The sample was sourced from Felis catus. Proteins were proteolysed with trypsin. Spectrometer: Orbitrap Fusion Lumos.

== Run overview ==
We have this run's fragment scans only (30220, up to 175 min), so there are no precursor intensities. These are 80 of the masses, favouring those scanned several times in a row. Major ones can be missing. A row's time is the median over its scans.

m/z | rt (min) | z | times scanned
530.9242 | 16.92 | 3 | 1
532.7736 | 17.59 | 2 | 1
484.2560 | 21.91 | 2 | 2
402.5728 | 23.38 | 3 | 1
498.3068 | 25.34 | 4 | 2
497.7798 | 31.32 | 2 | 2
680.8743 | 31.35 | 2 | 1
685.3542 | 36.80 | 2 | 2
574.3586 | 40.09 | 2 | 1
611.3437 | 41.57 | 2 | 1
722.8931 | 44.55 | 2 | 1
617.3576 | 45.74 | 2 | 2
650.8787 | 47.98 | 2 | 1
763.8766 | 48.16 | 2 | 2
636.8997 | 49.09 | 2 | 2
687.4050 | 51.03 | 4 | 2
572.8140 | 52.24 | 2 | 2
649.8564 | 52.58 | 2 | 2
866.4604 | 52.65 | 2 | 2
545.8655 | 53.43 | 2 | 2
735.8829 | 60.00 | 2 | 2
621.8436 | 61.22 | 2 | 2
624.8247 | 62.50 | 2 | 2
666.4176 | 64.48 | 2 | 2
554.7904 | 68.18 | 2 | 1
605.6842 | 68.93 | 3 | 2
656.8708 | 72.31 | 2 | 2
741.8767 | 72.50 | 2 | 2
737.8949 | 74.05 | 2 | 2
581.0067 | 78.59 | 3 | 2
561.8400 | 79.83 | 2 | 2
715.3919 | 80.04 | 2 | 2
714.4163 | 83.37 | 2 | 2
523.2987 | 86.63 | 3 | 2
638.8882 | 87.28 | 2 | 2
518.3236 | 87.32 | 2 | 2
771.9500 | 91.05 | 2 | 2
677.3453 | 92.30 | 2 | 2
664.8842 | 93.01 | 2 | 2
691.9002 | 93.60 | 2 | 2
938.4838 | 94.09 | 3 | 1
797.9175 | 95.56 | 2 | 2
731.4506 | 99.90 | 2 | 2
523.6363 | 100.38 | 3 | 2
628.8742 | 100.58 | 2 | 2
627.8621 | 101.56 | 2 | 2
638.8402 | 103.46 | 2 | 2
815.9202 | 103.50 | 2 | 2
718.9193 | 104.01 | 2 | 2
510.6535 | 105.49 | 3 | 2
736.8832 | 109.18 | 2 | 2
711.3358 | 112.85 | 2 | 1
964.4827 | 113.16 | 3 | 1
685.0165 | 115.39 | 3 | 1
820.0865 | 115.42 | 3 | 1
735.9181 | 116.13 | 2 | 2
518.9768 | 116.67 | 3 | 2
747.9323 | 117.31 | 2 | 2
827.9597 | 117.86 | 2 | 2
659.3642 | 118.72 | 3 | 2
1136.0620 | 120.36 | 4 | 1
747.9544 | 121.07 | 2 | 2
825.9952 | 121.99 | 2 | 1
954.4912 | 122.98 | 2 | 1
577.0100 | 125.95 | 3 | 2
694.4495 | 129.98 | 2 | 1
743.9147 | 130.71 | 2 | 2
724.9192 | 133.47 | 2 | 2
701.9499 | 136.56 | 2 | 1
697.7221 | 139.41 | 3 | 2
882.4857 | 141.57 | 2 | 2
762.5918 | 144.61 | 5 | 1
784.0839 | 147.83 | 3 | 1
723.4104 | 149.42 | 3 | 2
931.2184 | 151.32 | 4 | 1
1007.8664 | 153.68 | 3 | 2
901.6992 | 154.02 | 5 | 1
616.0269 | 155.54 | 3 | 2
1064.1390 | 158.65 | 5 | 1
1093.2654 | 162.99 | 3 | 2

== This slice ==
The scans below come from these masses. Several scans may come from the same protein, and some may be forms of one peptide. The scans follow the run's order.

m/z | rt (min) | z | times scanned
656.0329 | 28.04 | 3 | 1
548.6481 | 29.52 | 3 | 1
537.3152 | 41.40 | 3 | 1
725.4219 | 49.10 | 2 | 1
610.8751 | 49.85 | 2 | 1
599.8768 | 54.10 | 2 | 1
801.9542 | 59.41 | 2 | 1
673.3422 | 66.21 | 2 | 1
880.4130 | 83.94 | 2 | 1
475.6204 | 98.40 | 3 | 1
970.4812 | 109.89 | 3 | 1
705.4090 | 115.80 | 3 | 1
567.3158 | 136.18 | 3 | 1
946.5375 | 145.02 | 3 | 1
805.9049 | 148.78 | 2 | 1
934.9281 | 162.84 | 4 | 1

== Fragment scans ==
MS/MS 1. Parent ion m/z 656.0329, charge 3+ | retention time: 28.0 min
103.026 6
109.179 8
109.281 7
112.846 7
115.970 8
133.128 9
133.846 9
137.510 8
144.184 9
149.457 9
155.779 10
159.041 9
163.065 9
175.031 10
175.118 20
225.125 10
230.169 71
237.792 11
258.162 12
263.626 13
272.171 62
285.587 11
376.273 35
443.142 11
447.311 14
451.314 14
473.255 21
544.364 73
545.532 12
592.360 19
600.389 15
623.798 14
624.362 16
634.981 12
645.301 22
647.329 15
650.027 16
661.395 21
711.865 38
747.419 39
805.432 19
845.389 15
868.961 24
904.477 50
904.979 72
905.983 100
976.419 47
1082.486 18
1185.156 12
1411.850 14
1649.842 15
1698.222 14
Peak annotations: 376.27 [y1 +K[+229.1629]], 447.31 [y2 +A], 544.36 [y3 +P], 451.31 [y4++ +K[+229.1629]], 661.40 [y8++], 747.42 [y10++ +GD], 473.26 [b2 +[+229.1629]-QD], 645.30 [b4 +GD], 845.39 [b6 +EA], 711.87 [b9++ +YGK[+229.1629]], 650.03 [precursor-H2O+++], 230.17 [whole tag]
Suggested sequence: [+229.1629]-QDGDEAYGK[+229.1629]PAK[+229.1629]
Probability: 99%
Other candidates: none found

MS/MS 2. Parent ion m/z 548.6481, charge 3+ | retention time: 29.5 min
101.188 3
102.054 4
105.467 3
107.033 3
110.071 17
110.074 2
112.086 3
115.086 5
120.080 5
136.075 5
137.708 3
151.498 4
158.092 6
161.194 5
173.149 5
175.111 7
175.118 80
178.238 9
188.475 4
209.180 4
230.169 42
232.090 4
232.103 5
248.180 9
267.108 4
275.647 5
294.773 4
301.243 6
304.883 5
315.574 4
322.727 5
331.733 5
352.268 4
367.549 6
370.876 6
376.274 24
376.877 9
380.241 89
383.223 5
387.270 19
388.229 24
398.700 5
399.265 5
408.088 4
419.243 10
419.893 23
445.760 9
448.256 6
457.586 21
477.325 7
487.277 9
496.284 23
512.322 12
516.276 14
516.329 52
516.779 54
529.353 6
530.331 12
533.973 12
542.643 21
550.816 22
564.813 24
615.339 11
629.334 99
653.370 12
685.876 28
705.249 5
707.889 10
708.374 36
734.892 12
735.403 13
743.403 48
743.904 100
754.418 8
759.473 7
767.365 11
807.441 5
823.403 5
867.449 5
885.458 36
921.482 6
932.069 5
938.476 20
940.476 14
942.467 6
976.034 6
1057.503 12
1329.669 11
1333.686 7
Peak annotations: 175.12 [y1 +R], 387.27 [y3 +LV], 653.37 [y5 +HE], 754.42 [y6 +T], 885.46 [y7 +M], 1057.50 [y9 +GD], 322.73 [b2++ +[+229.1629]-K[+229.1629]G], 759.47 [b3 +D], 380.24 [b3++], 445.76 [b4++ +M], 496.28 [b5++ +T], 564.81 [b6++ +H], 629.33 [b7++ +E], 685.88 [b8++ +L], 735.40 [b9++ +V], 158.09 [y1-NH3], 867.45 [y7-H2O], 487.28 [b5-H2O++], 542.64 [precursor-H2O+++], 102.05 [immonium E], 110.07 [immonium H], 112.09 [immonium R-NH3], 230.17 [whole tag]
Suggested sequence: [+229.1629]-K[+229.1629]GDMTHELVR
Probability: 99%
Other candidates: none found

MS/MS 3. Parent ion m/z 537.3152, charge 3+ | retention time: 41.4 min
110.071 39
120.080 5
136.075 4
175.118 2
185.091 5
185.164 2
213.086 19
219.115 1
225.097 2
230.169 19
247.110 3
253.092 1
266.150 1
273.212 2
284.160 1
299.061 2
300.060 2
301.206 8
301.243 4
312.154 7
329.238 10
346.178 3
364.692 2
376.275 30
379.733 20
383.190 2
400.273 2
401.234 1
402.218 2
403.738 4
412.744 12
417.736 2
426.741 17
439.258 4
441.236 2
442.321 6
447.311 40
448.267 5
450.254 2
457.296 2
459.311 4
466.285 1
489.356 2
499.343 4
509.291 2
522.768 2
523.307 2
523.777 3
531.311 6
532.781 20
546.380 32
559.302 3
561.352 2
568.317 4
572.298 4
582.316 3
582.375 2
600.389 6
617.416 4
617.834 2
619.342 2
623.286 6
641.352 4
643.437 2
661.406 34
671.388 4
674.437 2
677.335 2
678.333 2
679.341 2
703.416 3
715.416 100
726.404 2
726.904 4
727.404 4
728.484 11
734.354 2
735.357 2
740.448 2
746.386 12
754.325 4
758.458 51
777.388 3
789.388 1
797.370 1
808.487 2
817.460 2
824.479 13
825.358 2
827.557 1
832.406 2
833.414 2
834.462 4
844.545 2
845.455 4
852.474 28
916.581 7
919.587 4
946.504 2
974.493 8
Peak annotations: 376.28 [y1 +K[+229.1629]], 447.31 [y2 +A], 546.38 [y3 +V], 661.41 [y4 +D], 758.46 [y5 +P], 379.73 [y5++], 448.27 [y6++ +H], 641.35 [y10++], 329.24 [b1 +[+229.1629]-V], 442.32 [b2 +L], 499.34 [b3 +G], 600.39 [b4 +T], 715.42 [b5 +D], 852.47 [b6 +H], 426.74 [b6++], 532.78 [b8++ +PD], 582.32 [b9++ +V], 617.83 [b10++ +A], 740.45 [y5-H2O], 439.26 [y6-H2O++], 582.38 [b4-H2O], 834.46 [b6-H2O], 417.74 [b6-H2O++], 523.78 [b8-H2O++], 301.24 [a1], 824.48 [a6], 531.31 [precursor-H2O+++], 185.09 [internal PD-CO], 213.09 [internal PD], 225.10 [internal DH-CO], 253.09 [internal DH], 312.15 [internal PDV], 383.19 [internal PDVA], 110.07 [immonium H], 230.17 [whole tag]
Suggested sequence: [+229.1629]-VLGTDHPDVAK[+229.1629]
Probability: 99%
Other candidates: none found

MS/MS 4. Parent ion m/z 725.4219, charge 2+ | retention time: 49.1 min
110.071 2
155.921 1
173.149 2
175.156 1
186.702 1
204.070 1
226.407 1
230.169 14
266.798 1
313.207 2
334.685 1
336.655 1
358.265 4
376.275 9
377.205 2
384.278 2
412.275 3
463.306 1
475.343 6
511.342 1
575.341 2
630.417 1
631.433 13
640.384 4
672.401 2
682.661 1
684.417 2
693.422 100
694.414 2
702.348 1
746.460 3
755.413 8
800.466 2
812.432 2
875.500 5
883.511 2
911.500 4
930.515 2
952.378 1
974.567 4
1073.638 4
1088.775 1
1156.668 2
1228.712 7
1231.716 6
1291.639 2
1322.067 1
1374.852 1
Peak annotations: -
Suggested sequence: unidentified

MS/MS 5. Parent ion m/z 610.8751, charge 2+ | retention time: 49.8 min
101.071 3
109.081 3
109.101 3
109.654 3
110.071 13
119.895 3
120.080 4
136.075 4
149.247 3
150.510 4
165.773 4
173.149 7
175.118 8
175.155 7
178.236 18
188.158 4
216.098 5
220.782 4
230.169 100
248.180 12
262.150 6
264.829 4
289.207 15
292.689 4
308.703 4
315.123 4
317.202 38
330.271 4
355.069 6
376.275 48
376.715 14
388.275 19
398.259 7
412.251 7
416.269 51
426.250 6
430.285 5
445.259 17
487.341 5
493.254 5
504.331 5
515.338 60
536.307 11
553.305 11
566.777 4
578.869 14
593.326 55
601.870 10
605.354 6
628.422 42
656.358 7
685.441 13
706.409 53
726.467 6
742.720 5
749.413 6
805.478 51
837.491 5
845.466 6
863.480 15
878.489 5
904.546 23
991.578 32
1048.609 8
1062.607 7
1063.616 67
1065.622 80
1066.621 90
Peak annotations: 376.28 [y1 +K[+229.1629]], 536.31 [y2 +C[+57.0215]], 706.41 [y4 +GL], 805.48 [y5 +V], 904.55 [y6 +V], 317.20 [b1 +[+229.1629]-S], 416.27 [b2 +V], 515.34 [b3 +V], 685.44 [b5 +GL], 845.47 [b6 +C[+57.0215]], 398.26 [b2-H2O], 289.21 [a1], 388.28 [a2], 487.34 [a3], 601.87 [precursor-H2O++], 230.17 [whole tag]
Suggested sequence: [+229.1629]-SVVGLC[+57.0215]K[+229.1629]
Probability: 65%
Other candidates: [+229.1629]-SVGVLC[+57.0215]K[+229.1629] [5%]
The peaks leave doubt about the order of one residue pair.

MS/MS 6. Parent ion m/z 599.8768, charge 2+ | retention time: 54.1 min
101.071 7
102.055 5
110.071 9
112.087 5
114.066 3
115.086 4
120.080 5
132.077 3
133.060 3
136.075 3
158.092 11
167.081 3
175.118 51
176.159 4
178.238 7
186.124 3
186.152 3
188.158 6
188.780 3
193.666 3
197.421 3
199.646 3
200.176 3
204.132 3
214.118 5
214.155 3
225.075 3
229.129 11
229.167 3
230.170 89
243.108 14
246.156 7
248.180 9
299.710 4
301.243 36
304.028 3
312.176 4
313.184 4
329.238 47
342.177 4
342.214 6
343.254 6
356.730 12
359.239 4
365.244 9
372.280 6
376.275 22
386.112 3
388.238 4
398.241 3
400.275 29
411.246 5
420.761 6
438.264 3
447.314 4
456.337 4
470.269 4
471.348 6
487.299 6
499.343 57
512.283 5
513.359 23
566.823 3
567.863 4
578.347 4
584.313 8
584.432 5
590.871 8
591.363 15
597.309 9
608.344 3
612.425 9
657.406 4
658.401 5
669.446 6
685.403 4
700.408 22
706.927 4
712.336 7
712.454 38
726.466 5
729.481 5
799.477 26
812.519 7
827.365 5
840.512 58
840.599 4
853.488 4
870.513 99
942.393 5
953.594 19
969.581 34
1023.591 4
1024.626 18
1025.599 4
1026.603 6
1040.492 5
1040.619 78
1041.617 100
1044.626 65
Peak annotations: 175.12 [y1 +R], 246.16 [y2 +A], 359.24 [y3 +I], 487.30 [y4 +Q], 700.41 [y6 +VN], 799.48 [y7 +V], 870.51 [y8 +A], 329.24 [b1 +[+229.1629]-V], 400.28 [b2 +A], 499.34 [b3 +V], 712.45 [b5 +VN], 840.51 [b6 +Q], 953.59 [b7 +I], 1024.63 [b8 +A], 158.09 [y1-NH3], 229.13 [y2-NH3], 342.21 [y3-NH3], 470.27 [y4-NH3], 584.31 [y5-NH3], 853.49 [y8-NH3], 301.24 [a1], 372.28 [a2], 471.35 [a3], 812.52 [a6], 590.87 [precursor-H2O++], 591.36 [precursor-NH3++], 186.12 [internal VN-CO], 214.12 [internal VN], 243.11 [internal NQ], 313.18 [internal VVN], 342.18 [internal VNQ], 101.07 [immonium Q], 112.09 [immonium R-NH3], 230.17 [whole tag]
Suggested sequence: [+229.1629]-VAVVNQIAR
Probability: 99%
Other candidates: none found

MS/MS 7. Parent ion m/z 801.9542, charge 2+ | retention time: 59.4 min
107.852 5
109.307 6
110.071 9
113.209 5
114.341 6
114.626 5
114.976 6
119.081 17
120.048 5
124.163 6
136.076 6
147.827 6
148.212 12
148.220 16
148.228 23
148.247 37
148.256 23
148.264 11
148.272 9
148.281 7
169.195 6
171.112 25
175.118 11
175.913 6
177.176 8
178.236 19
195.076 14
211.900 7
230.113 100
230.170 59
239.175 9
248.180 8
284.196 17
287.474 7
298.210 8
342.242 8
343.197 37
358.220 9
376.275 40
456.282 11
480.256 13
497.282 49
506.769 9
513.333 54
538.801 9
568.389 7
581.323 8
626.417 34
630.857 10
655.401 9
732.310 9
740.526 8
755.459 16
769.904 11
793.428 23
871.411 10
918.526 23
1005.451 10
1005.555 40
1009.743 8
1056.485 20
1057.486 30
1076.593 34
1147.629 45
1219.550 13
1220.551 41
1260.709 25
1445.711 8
Peak annotations: 376.28 [y1 +K[+229.1629]], 513.33 [y2 +H], 626.42 [y3 +L], 755.46 [y4 +E], 918.53 [y5 +Y], 1005.56 [y6 +S], 1076.59 [y7 +A], 538.80 [y7++], 1147.63 [y8 +A], 1260.71 [y9 +L], 630.86 [y9++], 230.11 [b2 +TQ], 343.20 [b3 +I], 456.28 [b4 +L], 581.32 [b6-NH3], 298.21 [internal ILA], 110.07 [immonium H], 136.08 [immonium Y], 230.17 [whole tag]
Suggested sequence: TQILAASYELHK[+229.1629]
Probability: 99%
Other candidates: none found

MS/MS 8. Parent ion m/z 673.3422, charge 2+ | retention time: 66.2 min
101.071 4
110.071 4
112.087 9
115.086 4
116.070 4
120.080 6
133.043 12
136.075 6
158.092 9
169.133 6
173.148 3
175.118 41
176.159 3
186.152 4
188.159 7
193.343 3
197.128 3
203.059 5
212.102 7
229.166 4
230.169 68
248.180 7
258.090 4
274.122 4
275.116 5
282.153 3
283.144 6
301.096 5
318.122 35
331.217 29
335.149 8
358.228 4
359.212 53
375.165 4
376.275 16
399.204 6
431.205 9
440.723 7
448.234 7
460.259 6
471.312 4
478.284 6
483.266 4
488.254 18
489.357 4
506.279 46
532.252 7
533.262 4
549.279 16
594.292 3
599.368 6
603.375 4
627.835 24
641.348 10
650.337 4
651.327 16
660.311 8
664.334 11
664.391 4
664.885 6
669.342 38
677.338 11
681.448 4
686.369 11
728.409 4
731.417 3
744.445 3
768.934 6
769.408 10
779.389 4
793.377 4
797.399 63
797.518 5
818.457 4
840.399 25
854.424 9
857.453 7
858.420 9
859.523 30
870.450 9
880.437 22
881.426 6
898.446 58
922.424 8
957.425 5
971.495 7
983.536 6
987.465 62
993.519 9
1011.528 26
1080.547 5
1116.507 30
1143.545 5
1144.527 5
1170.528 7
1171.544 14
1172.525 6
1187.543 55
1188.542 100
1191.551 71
Peak annotations: 175.12 [y1 +R], 335.15 [y2 +C[+57.0215]], 448.23 [y3 +L], 549.28 [y4 +T], 677.34 [y5 +Q], 840.40 [y6 +Y], 987.47 [y7 +F], 359.21 [b1 +[+229.1629]-E], 506.28 [b2 +F], 669.34 [b3 +Y], 797.40 [b4 +Q], 898.45 [b5 +T], 1011.53 [b6 +L], 158.09 [y1-NH3], 318.12 [y2-NH3], 431.21 [y3-NH3], 532.25 [y4-NH3], 660.31 [y5-NH3], 651.33 [b3-H2O], 779.39 [b4-H2O], 880.44 [b5-H2O], 881.43 [b5-NH3], 993.52 [b6-H2O], 331.22 [a1], 478.28 [a2], 641.35 [a3], 769.41 [a4], 870.45 [a5], 983.54 [a6], 664.33 [precursor-H2O++], 274.12 [internal LC[+57.0215]], 375.17 [internal TLC[+57.0215]], 101.07 [immonium Q], 112.09 [immonium R-NH3], 120.08 [immonium F], 133.04 [immonium C(cam)], 136.08 [immonium Y], 230.17 [whole tag]
Suggested sequence: [+229.1629]-EFYQTLC[+57.0215]R
Probability: 99%
Other candidates: none found

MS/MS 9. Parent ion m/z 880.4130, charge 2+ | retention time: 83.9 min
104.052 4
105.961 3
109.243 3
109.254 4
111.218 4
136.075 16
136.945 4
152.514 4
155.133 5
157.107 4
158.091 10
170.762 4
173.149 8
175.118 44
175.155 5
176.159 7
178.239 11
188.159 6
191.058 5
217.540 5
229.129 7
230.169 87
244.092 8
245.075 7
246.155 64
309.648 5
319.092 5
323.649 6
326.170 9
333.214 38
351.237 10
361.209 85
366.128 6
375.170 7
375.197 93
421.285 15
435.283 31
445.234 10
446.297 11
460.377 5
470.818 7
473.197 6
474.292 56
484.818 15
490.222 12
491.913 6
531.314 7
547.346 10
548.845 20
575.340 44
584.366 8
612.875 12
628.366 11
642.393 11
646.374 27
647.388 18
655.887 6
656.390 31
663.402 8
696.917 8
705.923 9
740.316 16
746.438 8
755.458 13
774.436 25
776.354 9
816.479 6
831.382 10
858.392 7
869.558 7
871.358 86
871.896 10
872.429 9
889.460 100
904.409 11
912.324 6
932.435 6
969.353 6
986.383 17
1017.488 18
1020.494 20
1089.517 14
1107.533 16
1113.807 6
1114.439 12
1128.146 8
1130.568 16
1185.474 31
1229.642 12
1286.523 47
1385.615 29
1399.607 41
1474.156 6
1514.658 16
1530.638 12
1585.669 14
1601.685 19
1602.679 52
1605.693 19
Peak annotations: 175.12 [y1 +R], 246.16 [y2 +A], 375.20 [y3 +E], 490.22 [y4 +D], 740.32 [y6 +SY], 871.36 [y7 +M], 986.38 [y8 +D], 1114.44 [y9 +Q], 1185.47 [y10 +A], 1286.52 [y11 +T], 1399.61 [y12 +L], 361.21 [b1 +[+229.1629]-M], 474.29 [b2 +L], 575.34 [b3 +T], 646.37 [b4 +A], 774.44 [b5 +Q], 889.46 [b6 +D], 1020.49 [b7 +M], 1107.53 [b8 +S], 1385.62 [b10 +YD], 1514.66 [b11 +E], 157.11 [y1-H2O], 158.09 [y1-NH3], 229.13 [y2-NH3], 473.20 [y4-NH3], 969.35 [y8-NH3], 628.37 [b4-H2O], 872.43 [b6-NH3], 1089.52 [b8-H2O], 333.21 [a1], 446.30 [a2], 547.35 [a3], 746.44 [a5], 871.90 [precursor-NH3++], 244.09 [internal QD], 245.08 [internal DE], 366.13 [internal SYD], 104.05 [immonium M], 136.08 [immonium Y], 230.17 [whole tag]
Suggested sequence: [+229.1629]-MLTAQDMSYDEAR
Probability: 99%
Other candidates: none found
Probably mixed in: [+229.1629]-K[+229.1629]NPAVQAGSVVLLQGGEETQR, 3+, precursor 880.50. Ions: 776.35 [y7], 869.56 [b4], 904.41 [y8], 1017.49 [y9], 1130.57 [y10], 1229.64 [y11]

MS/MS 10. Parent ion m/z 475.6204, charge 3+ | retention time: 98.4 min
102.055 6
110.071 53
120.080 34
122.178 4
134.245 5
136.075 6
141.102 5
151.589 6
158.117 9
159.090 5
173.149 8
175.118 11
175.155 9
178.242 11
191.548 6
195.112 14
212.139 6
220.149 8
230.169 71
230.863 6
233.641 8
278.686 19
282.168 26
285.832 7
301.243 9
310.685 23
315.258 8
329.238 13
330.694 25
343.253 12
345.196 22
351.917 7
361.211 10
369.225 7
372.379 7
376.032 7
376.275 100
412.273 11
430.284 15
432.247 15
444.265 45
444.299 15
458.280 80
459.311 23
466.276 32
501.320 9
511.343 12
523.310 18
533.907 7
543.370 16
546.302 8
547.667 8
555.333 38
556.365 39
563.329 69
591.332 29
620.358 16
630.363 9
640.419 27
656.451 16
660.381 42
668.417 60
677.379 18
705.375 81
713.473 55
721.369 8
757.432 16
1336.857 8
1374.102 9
Peak annotations: 175.12 [y1 +R], 369.23 [y3 +PP], 466.28 [y4 +P], 233.64 [y4++], 563.33 [y5 +P], 282.17 [y5++], 660.38 [y6 +P], 330.69 [y6++], 757.43 [y7 +P], 345.20 [b1 +[+229.1629]-N[+0.9840]], 458.28 [b2 +L], 555.33 [b3 +P], 668.42 [b4 +L], 546.30 [y5-NH3], 430.28 [a2], 640.42 [a4], 230.17 [whole tag]
Suggested sequence: [+229.1629]-N[+0.9840]LPLPPPPPPR
Probability: 99%
Other candidates: none found

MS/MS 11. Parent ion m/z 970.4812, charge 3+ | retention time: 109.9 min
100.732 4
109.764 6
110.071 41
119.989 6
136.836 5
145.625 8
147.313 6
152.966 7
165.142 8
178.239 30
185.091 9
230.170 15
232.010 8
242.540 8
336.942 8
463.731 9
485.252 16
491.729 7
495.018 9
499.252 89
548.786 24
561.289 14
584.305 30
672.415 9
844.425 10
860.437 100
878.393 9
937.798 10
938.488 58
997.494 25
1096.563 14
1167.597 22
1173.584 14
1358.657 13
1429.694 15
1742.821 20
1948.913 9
Peak annotations: 844.43 [y8], 1173.58 [y11 +SLE], 1358.66 [y13 +AN], 1429.69 [y14 +A], 1742.82 [y17 +PSE], 561.29 [b3 +[+229.1629]-MAE], 860.44 [b6 +IGE], 997.49 [b7 +H], 499.25 [b7++], 1096.56 [b8 +V], 548.79 [b8++], 1167.60 [b9 +A], 584.31 [b9++], 185.09 [internal PS], 110.07 [immonium H], 230.17 [whole tag]
Suggested sequence: [+229.1629]-MAEIGEHVAPSEAANSLEQAQAAAER
Probability: 90%
Other candidates: none found

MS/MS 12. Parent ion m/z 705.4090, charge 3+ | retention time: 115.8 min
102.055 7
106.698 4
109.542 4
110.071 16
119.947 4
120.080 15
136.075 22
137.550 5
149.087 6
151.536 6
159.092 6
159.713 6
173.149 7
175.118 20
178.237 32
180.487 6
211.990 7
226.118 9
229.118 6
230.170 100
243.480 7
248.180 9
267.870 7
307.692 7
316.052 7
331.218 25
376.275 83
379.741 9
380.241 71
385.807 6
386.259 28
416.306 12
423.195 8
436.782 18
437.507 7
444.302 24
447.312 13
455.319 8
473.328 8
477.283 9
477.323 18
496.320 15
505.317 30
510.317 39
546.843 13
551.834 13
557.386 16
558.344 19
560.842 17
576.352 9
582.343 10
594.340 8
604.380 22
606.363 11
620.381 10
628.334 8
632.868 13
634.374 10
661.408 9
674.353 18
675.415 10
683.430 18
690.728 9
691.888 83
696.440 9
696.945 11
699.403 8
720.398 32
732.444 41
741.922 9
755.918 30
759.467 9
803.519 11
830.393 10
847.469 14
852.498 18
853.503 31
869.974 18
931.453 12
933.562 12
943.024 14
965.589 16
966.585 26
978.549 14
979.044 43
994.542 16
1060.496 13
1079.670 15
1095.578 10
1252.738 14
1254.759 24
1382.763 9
Peak annotations: 376.28 [y1 +K[+229.1629]], 505.32 [y2 +E], 604.38 [y3 +V], 675.42 [y4 +A], 732.44 [y5 +G], 847.47 [y6 +D], 994.54 [y7 +F], 1095.58 [y8 +T], 759.47 [b3 +[+229.1629]-GK[+229.1629]D], 380.24 [b3++], 436.78 [b4++ +I], 510.32 [b5++ +F], 560.84 [b6++ +T], 634.37 [b7++ +F], 1382.76 [b8 +D], 691.89 [b8++], 720.40 [b9++ +G], 755.92 [b10++ +A], 869.97 [b12++ +VE], 551.83 [b6-H2O++], 699.40 [precursor-H2O+++], 102.06 [immonium E], 120.08 [immonium F], 230.17 [whole tag]
Suggested sequence: [+229.1629]-GK[+229.1629]DIFTFDGAVEK[+229.1629]
Probability: 99%
Other candidates: none found
Probably mixed in: [+229.1629]-TIIFVETK[+229.1629], 2+, precursor 704.95. Ions: 444.30 [b2], 477.32 [y2], 557.39 [b3], 606.36 [y3], 803.52 [b5], 852.50 [y5], 965.59 [y6]

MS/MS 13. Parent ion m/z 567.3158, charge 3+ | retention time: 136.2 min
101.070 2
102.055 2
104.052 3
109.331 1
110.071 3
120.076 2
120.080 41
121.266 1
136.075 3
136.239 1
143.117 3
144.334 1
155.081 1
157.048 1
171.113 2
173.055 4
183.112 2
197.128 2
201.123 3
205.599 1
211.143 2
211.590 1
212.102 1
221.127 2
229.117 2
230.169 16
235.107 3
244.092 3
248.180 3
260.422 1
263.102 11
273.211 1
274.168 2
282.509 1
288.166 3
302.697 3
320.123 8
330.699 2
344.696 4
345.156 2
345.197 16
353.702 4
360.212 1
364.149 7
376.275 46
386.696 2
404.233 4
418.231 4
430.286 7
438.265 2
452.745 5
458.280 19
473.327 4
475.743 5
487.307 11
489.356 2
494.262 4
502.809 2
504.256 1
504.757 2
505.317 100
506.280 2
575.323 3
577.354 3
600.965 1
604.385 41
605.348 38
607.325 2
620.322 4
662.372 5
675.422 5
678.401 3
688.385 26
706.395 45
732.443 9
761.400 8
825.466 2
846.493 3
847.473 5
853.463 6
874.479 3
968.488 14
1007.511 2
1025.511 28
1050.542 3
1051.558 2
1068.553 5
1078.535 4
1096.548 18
Relative to scan 12, the neutral mass is about 414.28 Da lighter. Shared peaks include that scan's y1, y2, y3, y4, y5 and y6. Moved by the same mass: scan 12's b3 to 345.20 (b1 here), b8 to 968.49 (b6 here).
Peak annotations: 376.28 [y1 +K[+229.1629]], 505.32 [y2 +E], 604.39 [y3 +V], 302.70 [y3++], 675.42 [y4 +A], 732.44 [y5 +G], 847.47 [y6 +D], 345.20 [b1 +[+229.1629]-D], 458.28 [b2 +I], 605.35 [b3 +F], 706.40 [b4 +T], 853.46 [b5 +F], 968.49 [b6 +D], 1025.51 [b7 +G], 1096.55 [b8 +A], 487.31 [y2-H2O], 688.39 [b4-H2O], 1078.54 [b8-H2O], 430.29 [a2], 577.35 [a3], 678.40 [a4], 825.47 [a5], 1068.55 [a8], 143.12 [internal AV-CO], 171.11 [internal AV], 173.06 [internal DG], 201.12 [internal VE-CO], 229.12 [internal VE], 235.11 [internal FD-CO], 244.09 [internal DGA], 263.10 [internal FD], 320.12 [internal FDG], 364.15 [internal TFD], 102.06 [immonium E], 120.08 [immonium F], 230.17 [whole tag]
Suggested sequence: [+229.1629]-DIFTFDGAVEK[+229.1629]
Probability: 99%
Other candidates: none found

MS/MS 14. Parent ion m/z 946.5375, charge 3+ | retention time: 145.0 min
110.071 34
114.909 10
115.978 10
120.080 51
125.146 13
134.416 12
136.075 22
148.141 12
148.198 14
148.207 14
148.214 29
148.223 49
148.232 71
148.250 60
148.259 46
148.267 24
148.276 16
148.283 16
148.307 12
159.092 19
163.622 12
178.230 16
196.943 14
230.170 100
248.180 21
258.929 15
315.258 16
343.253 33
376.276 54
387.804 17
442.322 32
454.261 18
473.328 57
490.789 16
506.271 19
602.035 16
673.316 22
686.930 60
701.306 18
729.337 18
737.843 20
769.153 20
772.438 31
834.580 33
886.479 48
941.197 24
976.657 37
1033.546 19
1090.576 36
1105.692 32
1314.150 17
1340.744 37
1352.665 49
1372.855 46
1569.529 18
Peak annotations: 376.28 [y1 +K[+229.1629]], 834.58 [y3 +TK[+229.1629]], 976.66 [y5 +AA], 1105.69 [y6 +E], 1372.86 [y9 +PAV], 686.93 [y9++], 343.25 [b1 +[+229.1629]-L], 442.32 [b2 +V], 772.44 [b5 +SQD], 886.48 [b6 +N], 1033.55 [b7 +F], 1090.58 [b8 +G], 1352.67 [b10 +FD], 315.26 [a1], 120.08 [immonium F], 230.17 [whole tag]
Suggested sequence: [+229.1629]-LVSQDNFGFDLPAVEAATK[+229.1629]K[+229.1629]
Probability: 99%
Other candidates: none found

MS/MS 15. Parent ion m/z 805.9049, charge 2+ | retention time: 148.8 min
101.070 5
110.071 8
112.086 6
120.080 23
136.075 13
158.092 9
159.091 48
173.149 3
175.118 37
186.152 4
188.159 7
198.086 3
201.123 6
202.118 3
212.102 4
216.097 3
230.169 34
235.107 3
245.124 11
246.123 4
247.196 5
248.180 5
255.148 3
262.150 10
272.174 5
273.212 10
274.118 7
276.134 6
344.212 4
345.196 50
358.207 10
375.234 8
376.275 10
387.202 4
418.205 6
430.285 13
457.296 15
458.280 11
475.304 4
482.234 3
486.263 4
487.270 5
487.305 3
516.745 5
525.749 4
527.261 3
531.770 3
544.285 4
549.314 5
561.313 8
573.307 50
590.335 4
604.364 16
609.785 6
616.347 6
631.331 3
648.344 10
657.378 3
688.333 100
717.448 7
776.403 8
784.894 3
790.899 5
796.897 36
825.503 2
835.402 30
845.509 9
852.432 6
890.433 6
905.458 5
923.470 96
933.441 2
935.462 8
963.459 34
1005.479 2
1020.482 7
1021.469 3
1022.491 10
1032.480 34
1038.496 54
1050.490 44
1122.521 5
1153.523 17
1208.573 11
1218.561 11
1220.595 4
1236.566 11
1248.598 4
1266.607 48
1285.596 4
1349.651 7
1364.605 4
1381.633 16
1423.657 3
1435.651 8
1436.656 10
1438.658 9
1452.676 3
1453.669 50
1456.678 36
Peak annotations: 175.12 [y1 +R], 262.15 [y2 +S], 375.23 [y3 +L], 561.31 [y4 +W], 648.34 [y5 +S], 776.40 [y6 +Q], 923.47 [y7 +F], 1038.50 [y8 +D], 1153.52 [y9 +D], 1266.61 [y10 +L], 345.20 [b1 +[+229.1629]-D], 458.28 [b2 +L], 573.31 [b3 +D], 688.33 [b4 +D], 835.40 [b5 +F], 963.46 [b6 +Q], 1050.49 [b7 +S], 1236.57 [b8 +W], 1349.65 [b9 +L], 158.09 [y1-NH3], 245.12 [y2-NH3], 358.21 [y3-NH3], 544.29 [y4-NH3], 905.46 [y7-H2O], 1020.48 [y8-H2O], 1021.47 [y8-NH3], 1248.60 [y10-H2O], 1032.48 [b7-H2O], 1218.56 [b8-H2O], 430.29 [a2], 935.46 [a6], 1022.49 [a7], 1208.57 [a8], 796.90 [precursor-H2O++], 198.09 [internal QS-H2O], 201.12 [internal LS], 216.10 [internal QS], 246.12 [internal SW-CO], 274.12 [internal SW], 276.13 [internal FQ], 387.20 [internal SWL], 101.07 [immonium Q], 112.09 [immonium R-NH3], 120.08 [immonium F], 159.09 [immonium W], 230.17 [whole tag]
Suggested sequence: [+229.1629]-DLDDFQSWLSR
Probability: 99%
Other candidates: none found

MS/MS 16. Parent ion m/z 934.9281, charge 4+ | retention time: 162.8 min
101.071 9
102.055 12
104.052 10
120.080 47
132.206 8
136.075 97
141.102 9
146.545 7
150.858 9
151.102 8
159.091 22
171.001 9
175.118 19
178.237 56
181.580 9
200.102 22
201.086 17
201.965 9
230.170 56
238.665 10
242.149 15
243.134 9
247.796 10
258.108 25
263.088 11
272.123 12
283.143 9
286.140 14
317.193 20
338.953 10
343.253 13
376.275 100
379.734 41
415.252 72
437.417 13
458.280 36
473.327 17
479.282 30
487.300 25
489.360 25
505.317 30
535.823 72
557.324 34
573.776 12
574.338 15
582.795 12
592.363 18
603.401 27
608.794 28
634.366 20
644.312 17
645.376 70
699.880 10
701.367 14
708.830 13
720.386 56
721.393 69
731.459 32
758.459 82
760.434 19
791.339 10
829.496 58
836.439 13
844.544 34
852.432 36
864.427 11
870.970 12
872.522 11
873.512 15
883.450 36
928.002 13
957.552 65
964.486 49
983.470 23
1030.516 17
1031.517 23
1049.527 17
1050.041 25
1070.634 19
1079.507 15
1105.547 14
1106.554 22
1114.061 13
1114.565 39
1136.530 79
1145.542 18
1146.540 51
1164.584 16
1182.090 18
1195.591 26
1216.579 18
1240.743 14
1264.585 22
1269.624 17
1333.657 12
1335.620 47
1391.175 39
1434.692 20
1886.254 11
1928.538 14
Peak annotations: 376.28 [y1 +K[+229.1629]], 505.32 [y2 +E], 634.37 [y3 +E], 721.39 [y4 +S], 852.43 [y5 +M], 983.47 [y6 +M], 1146.54 [y7 +Y], 573.78 [y7++], 557.32 [b3 +[+229.1629]-AQQ], 720.39 [b4 +Y], 883.45 [b5 +Y], 1030.52 [b6 +F], 1145.54 [b7 +D], 1216.58 [b8 +A], 258.11 [internal DAA], 272.12 [internal AAE], 101.07 [immonium Q], 102.06 [immonium E], 104.05 [immonium M], 120.08 [immonium F], 136.08 [immonium Y], 159.09 [immonium W], 230.17 [whole tag]
Suggested sequence: [+229.1629]-AQQYYFDAAEAEAWMSEQELYMMSEEK[+229.1629]
Probability: 99%
Other candidates: none found

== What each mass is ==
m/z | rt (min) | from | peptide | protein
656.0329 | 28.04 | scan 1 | [+229.1629]-QDGDEAYGK[+229.1629]PAK[+229.1629] | SLC44A4
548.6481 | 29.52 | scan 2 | [+229.1629]-K[+229.1629]GDMTHELVR | TNS1
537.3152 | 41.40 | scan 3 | [+229.1629]-VLGTDHPDVAK[+229.1629] | KLC4
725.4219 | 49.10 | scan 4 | unknown | -
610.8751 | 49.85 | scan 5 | [+229.1629]-SVVGLC[+57.0215]K[+229.1629] (uncertain) | -
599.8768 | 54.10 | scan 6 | [+229.1629]-VAVVNQIAR | SPTBN1
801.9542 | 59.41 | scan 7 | TQILAASYELHK[+229.1629] | SPTBN1
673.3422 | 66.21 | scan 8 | [+229.1629]-EFYQTLC[+57.0215]R | a variant or close relative of AFMID
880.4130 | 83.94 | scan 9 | [+229.1629]-MLTAQDMSYDEAR | SPTBN1
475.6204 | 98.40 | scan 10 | [+229.1629]-N[+0.9840]LPLPPPPPPR | HNRNPK
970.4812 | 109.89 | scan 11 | [+229.1629]-MAEIGEHVAPSEAANSLEQAQAAAER | CAD
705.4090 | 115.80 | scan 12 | [+229.1629]-GK[+229.1629]DIFTFDGAVEK[+229.1629] | CD47
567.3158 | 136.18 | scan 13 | [+229.1629]-DIFTFDGAVEK[+229.1629] | CD47
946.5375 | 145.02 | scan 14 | [+229.1629]-LVSQDNFGFDLPAVEAATK[+229.1629]K[+229.1629] | SPTBN1
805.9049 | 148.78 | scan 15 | [+229.1629]-DLDDFQSWLSR | SPTBN1
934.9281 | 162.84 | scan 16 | [+229.1629]-AQQYYFDAAEAEAWMSEQELYMMSEEK[+229.1629] | SPTBN1

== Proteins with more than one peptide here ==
- Scans 6, 7, 9, 14, 15 and 16: 6 peptides of Spectrin beta chain (SPTBN1, A0ABI7VRP5). These scans cover residues 431-450, 892-900, 1057-1067, 1282-1294, 1581-1607 and 1785-1796 of its 2351 residues.
- Scans 12 and 13: 2 peptides of Leukocyte surface antigen CD47 (CD47, A0ABI7XAG4). These scans cover residues 62-74 of its 336 residues.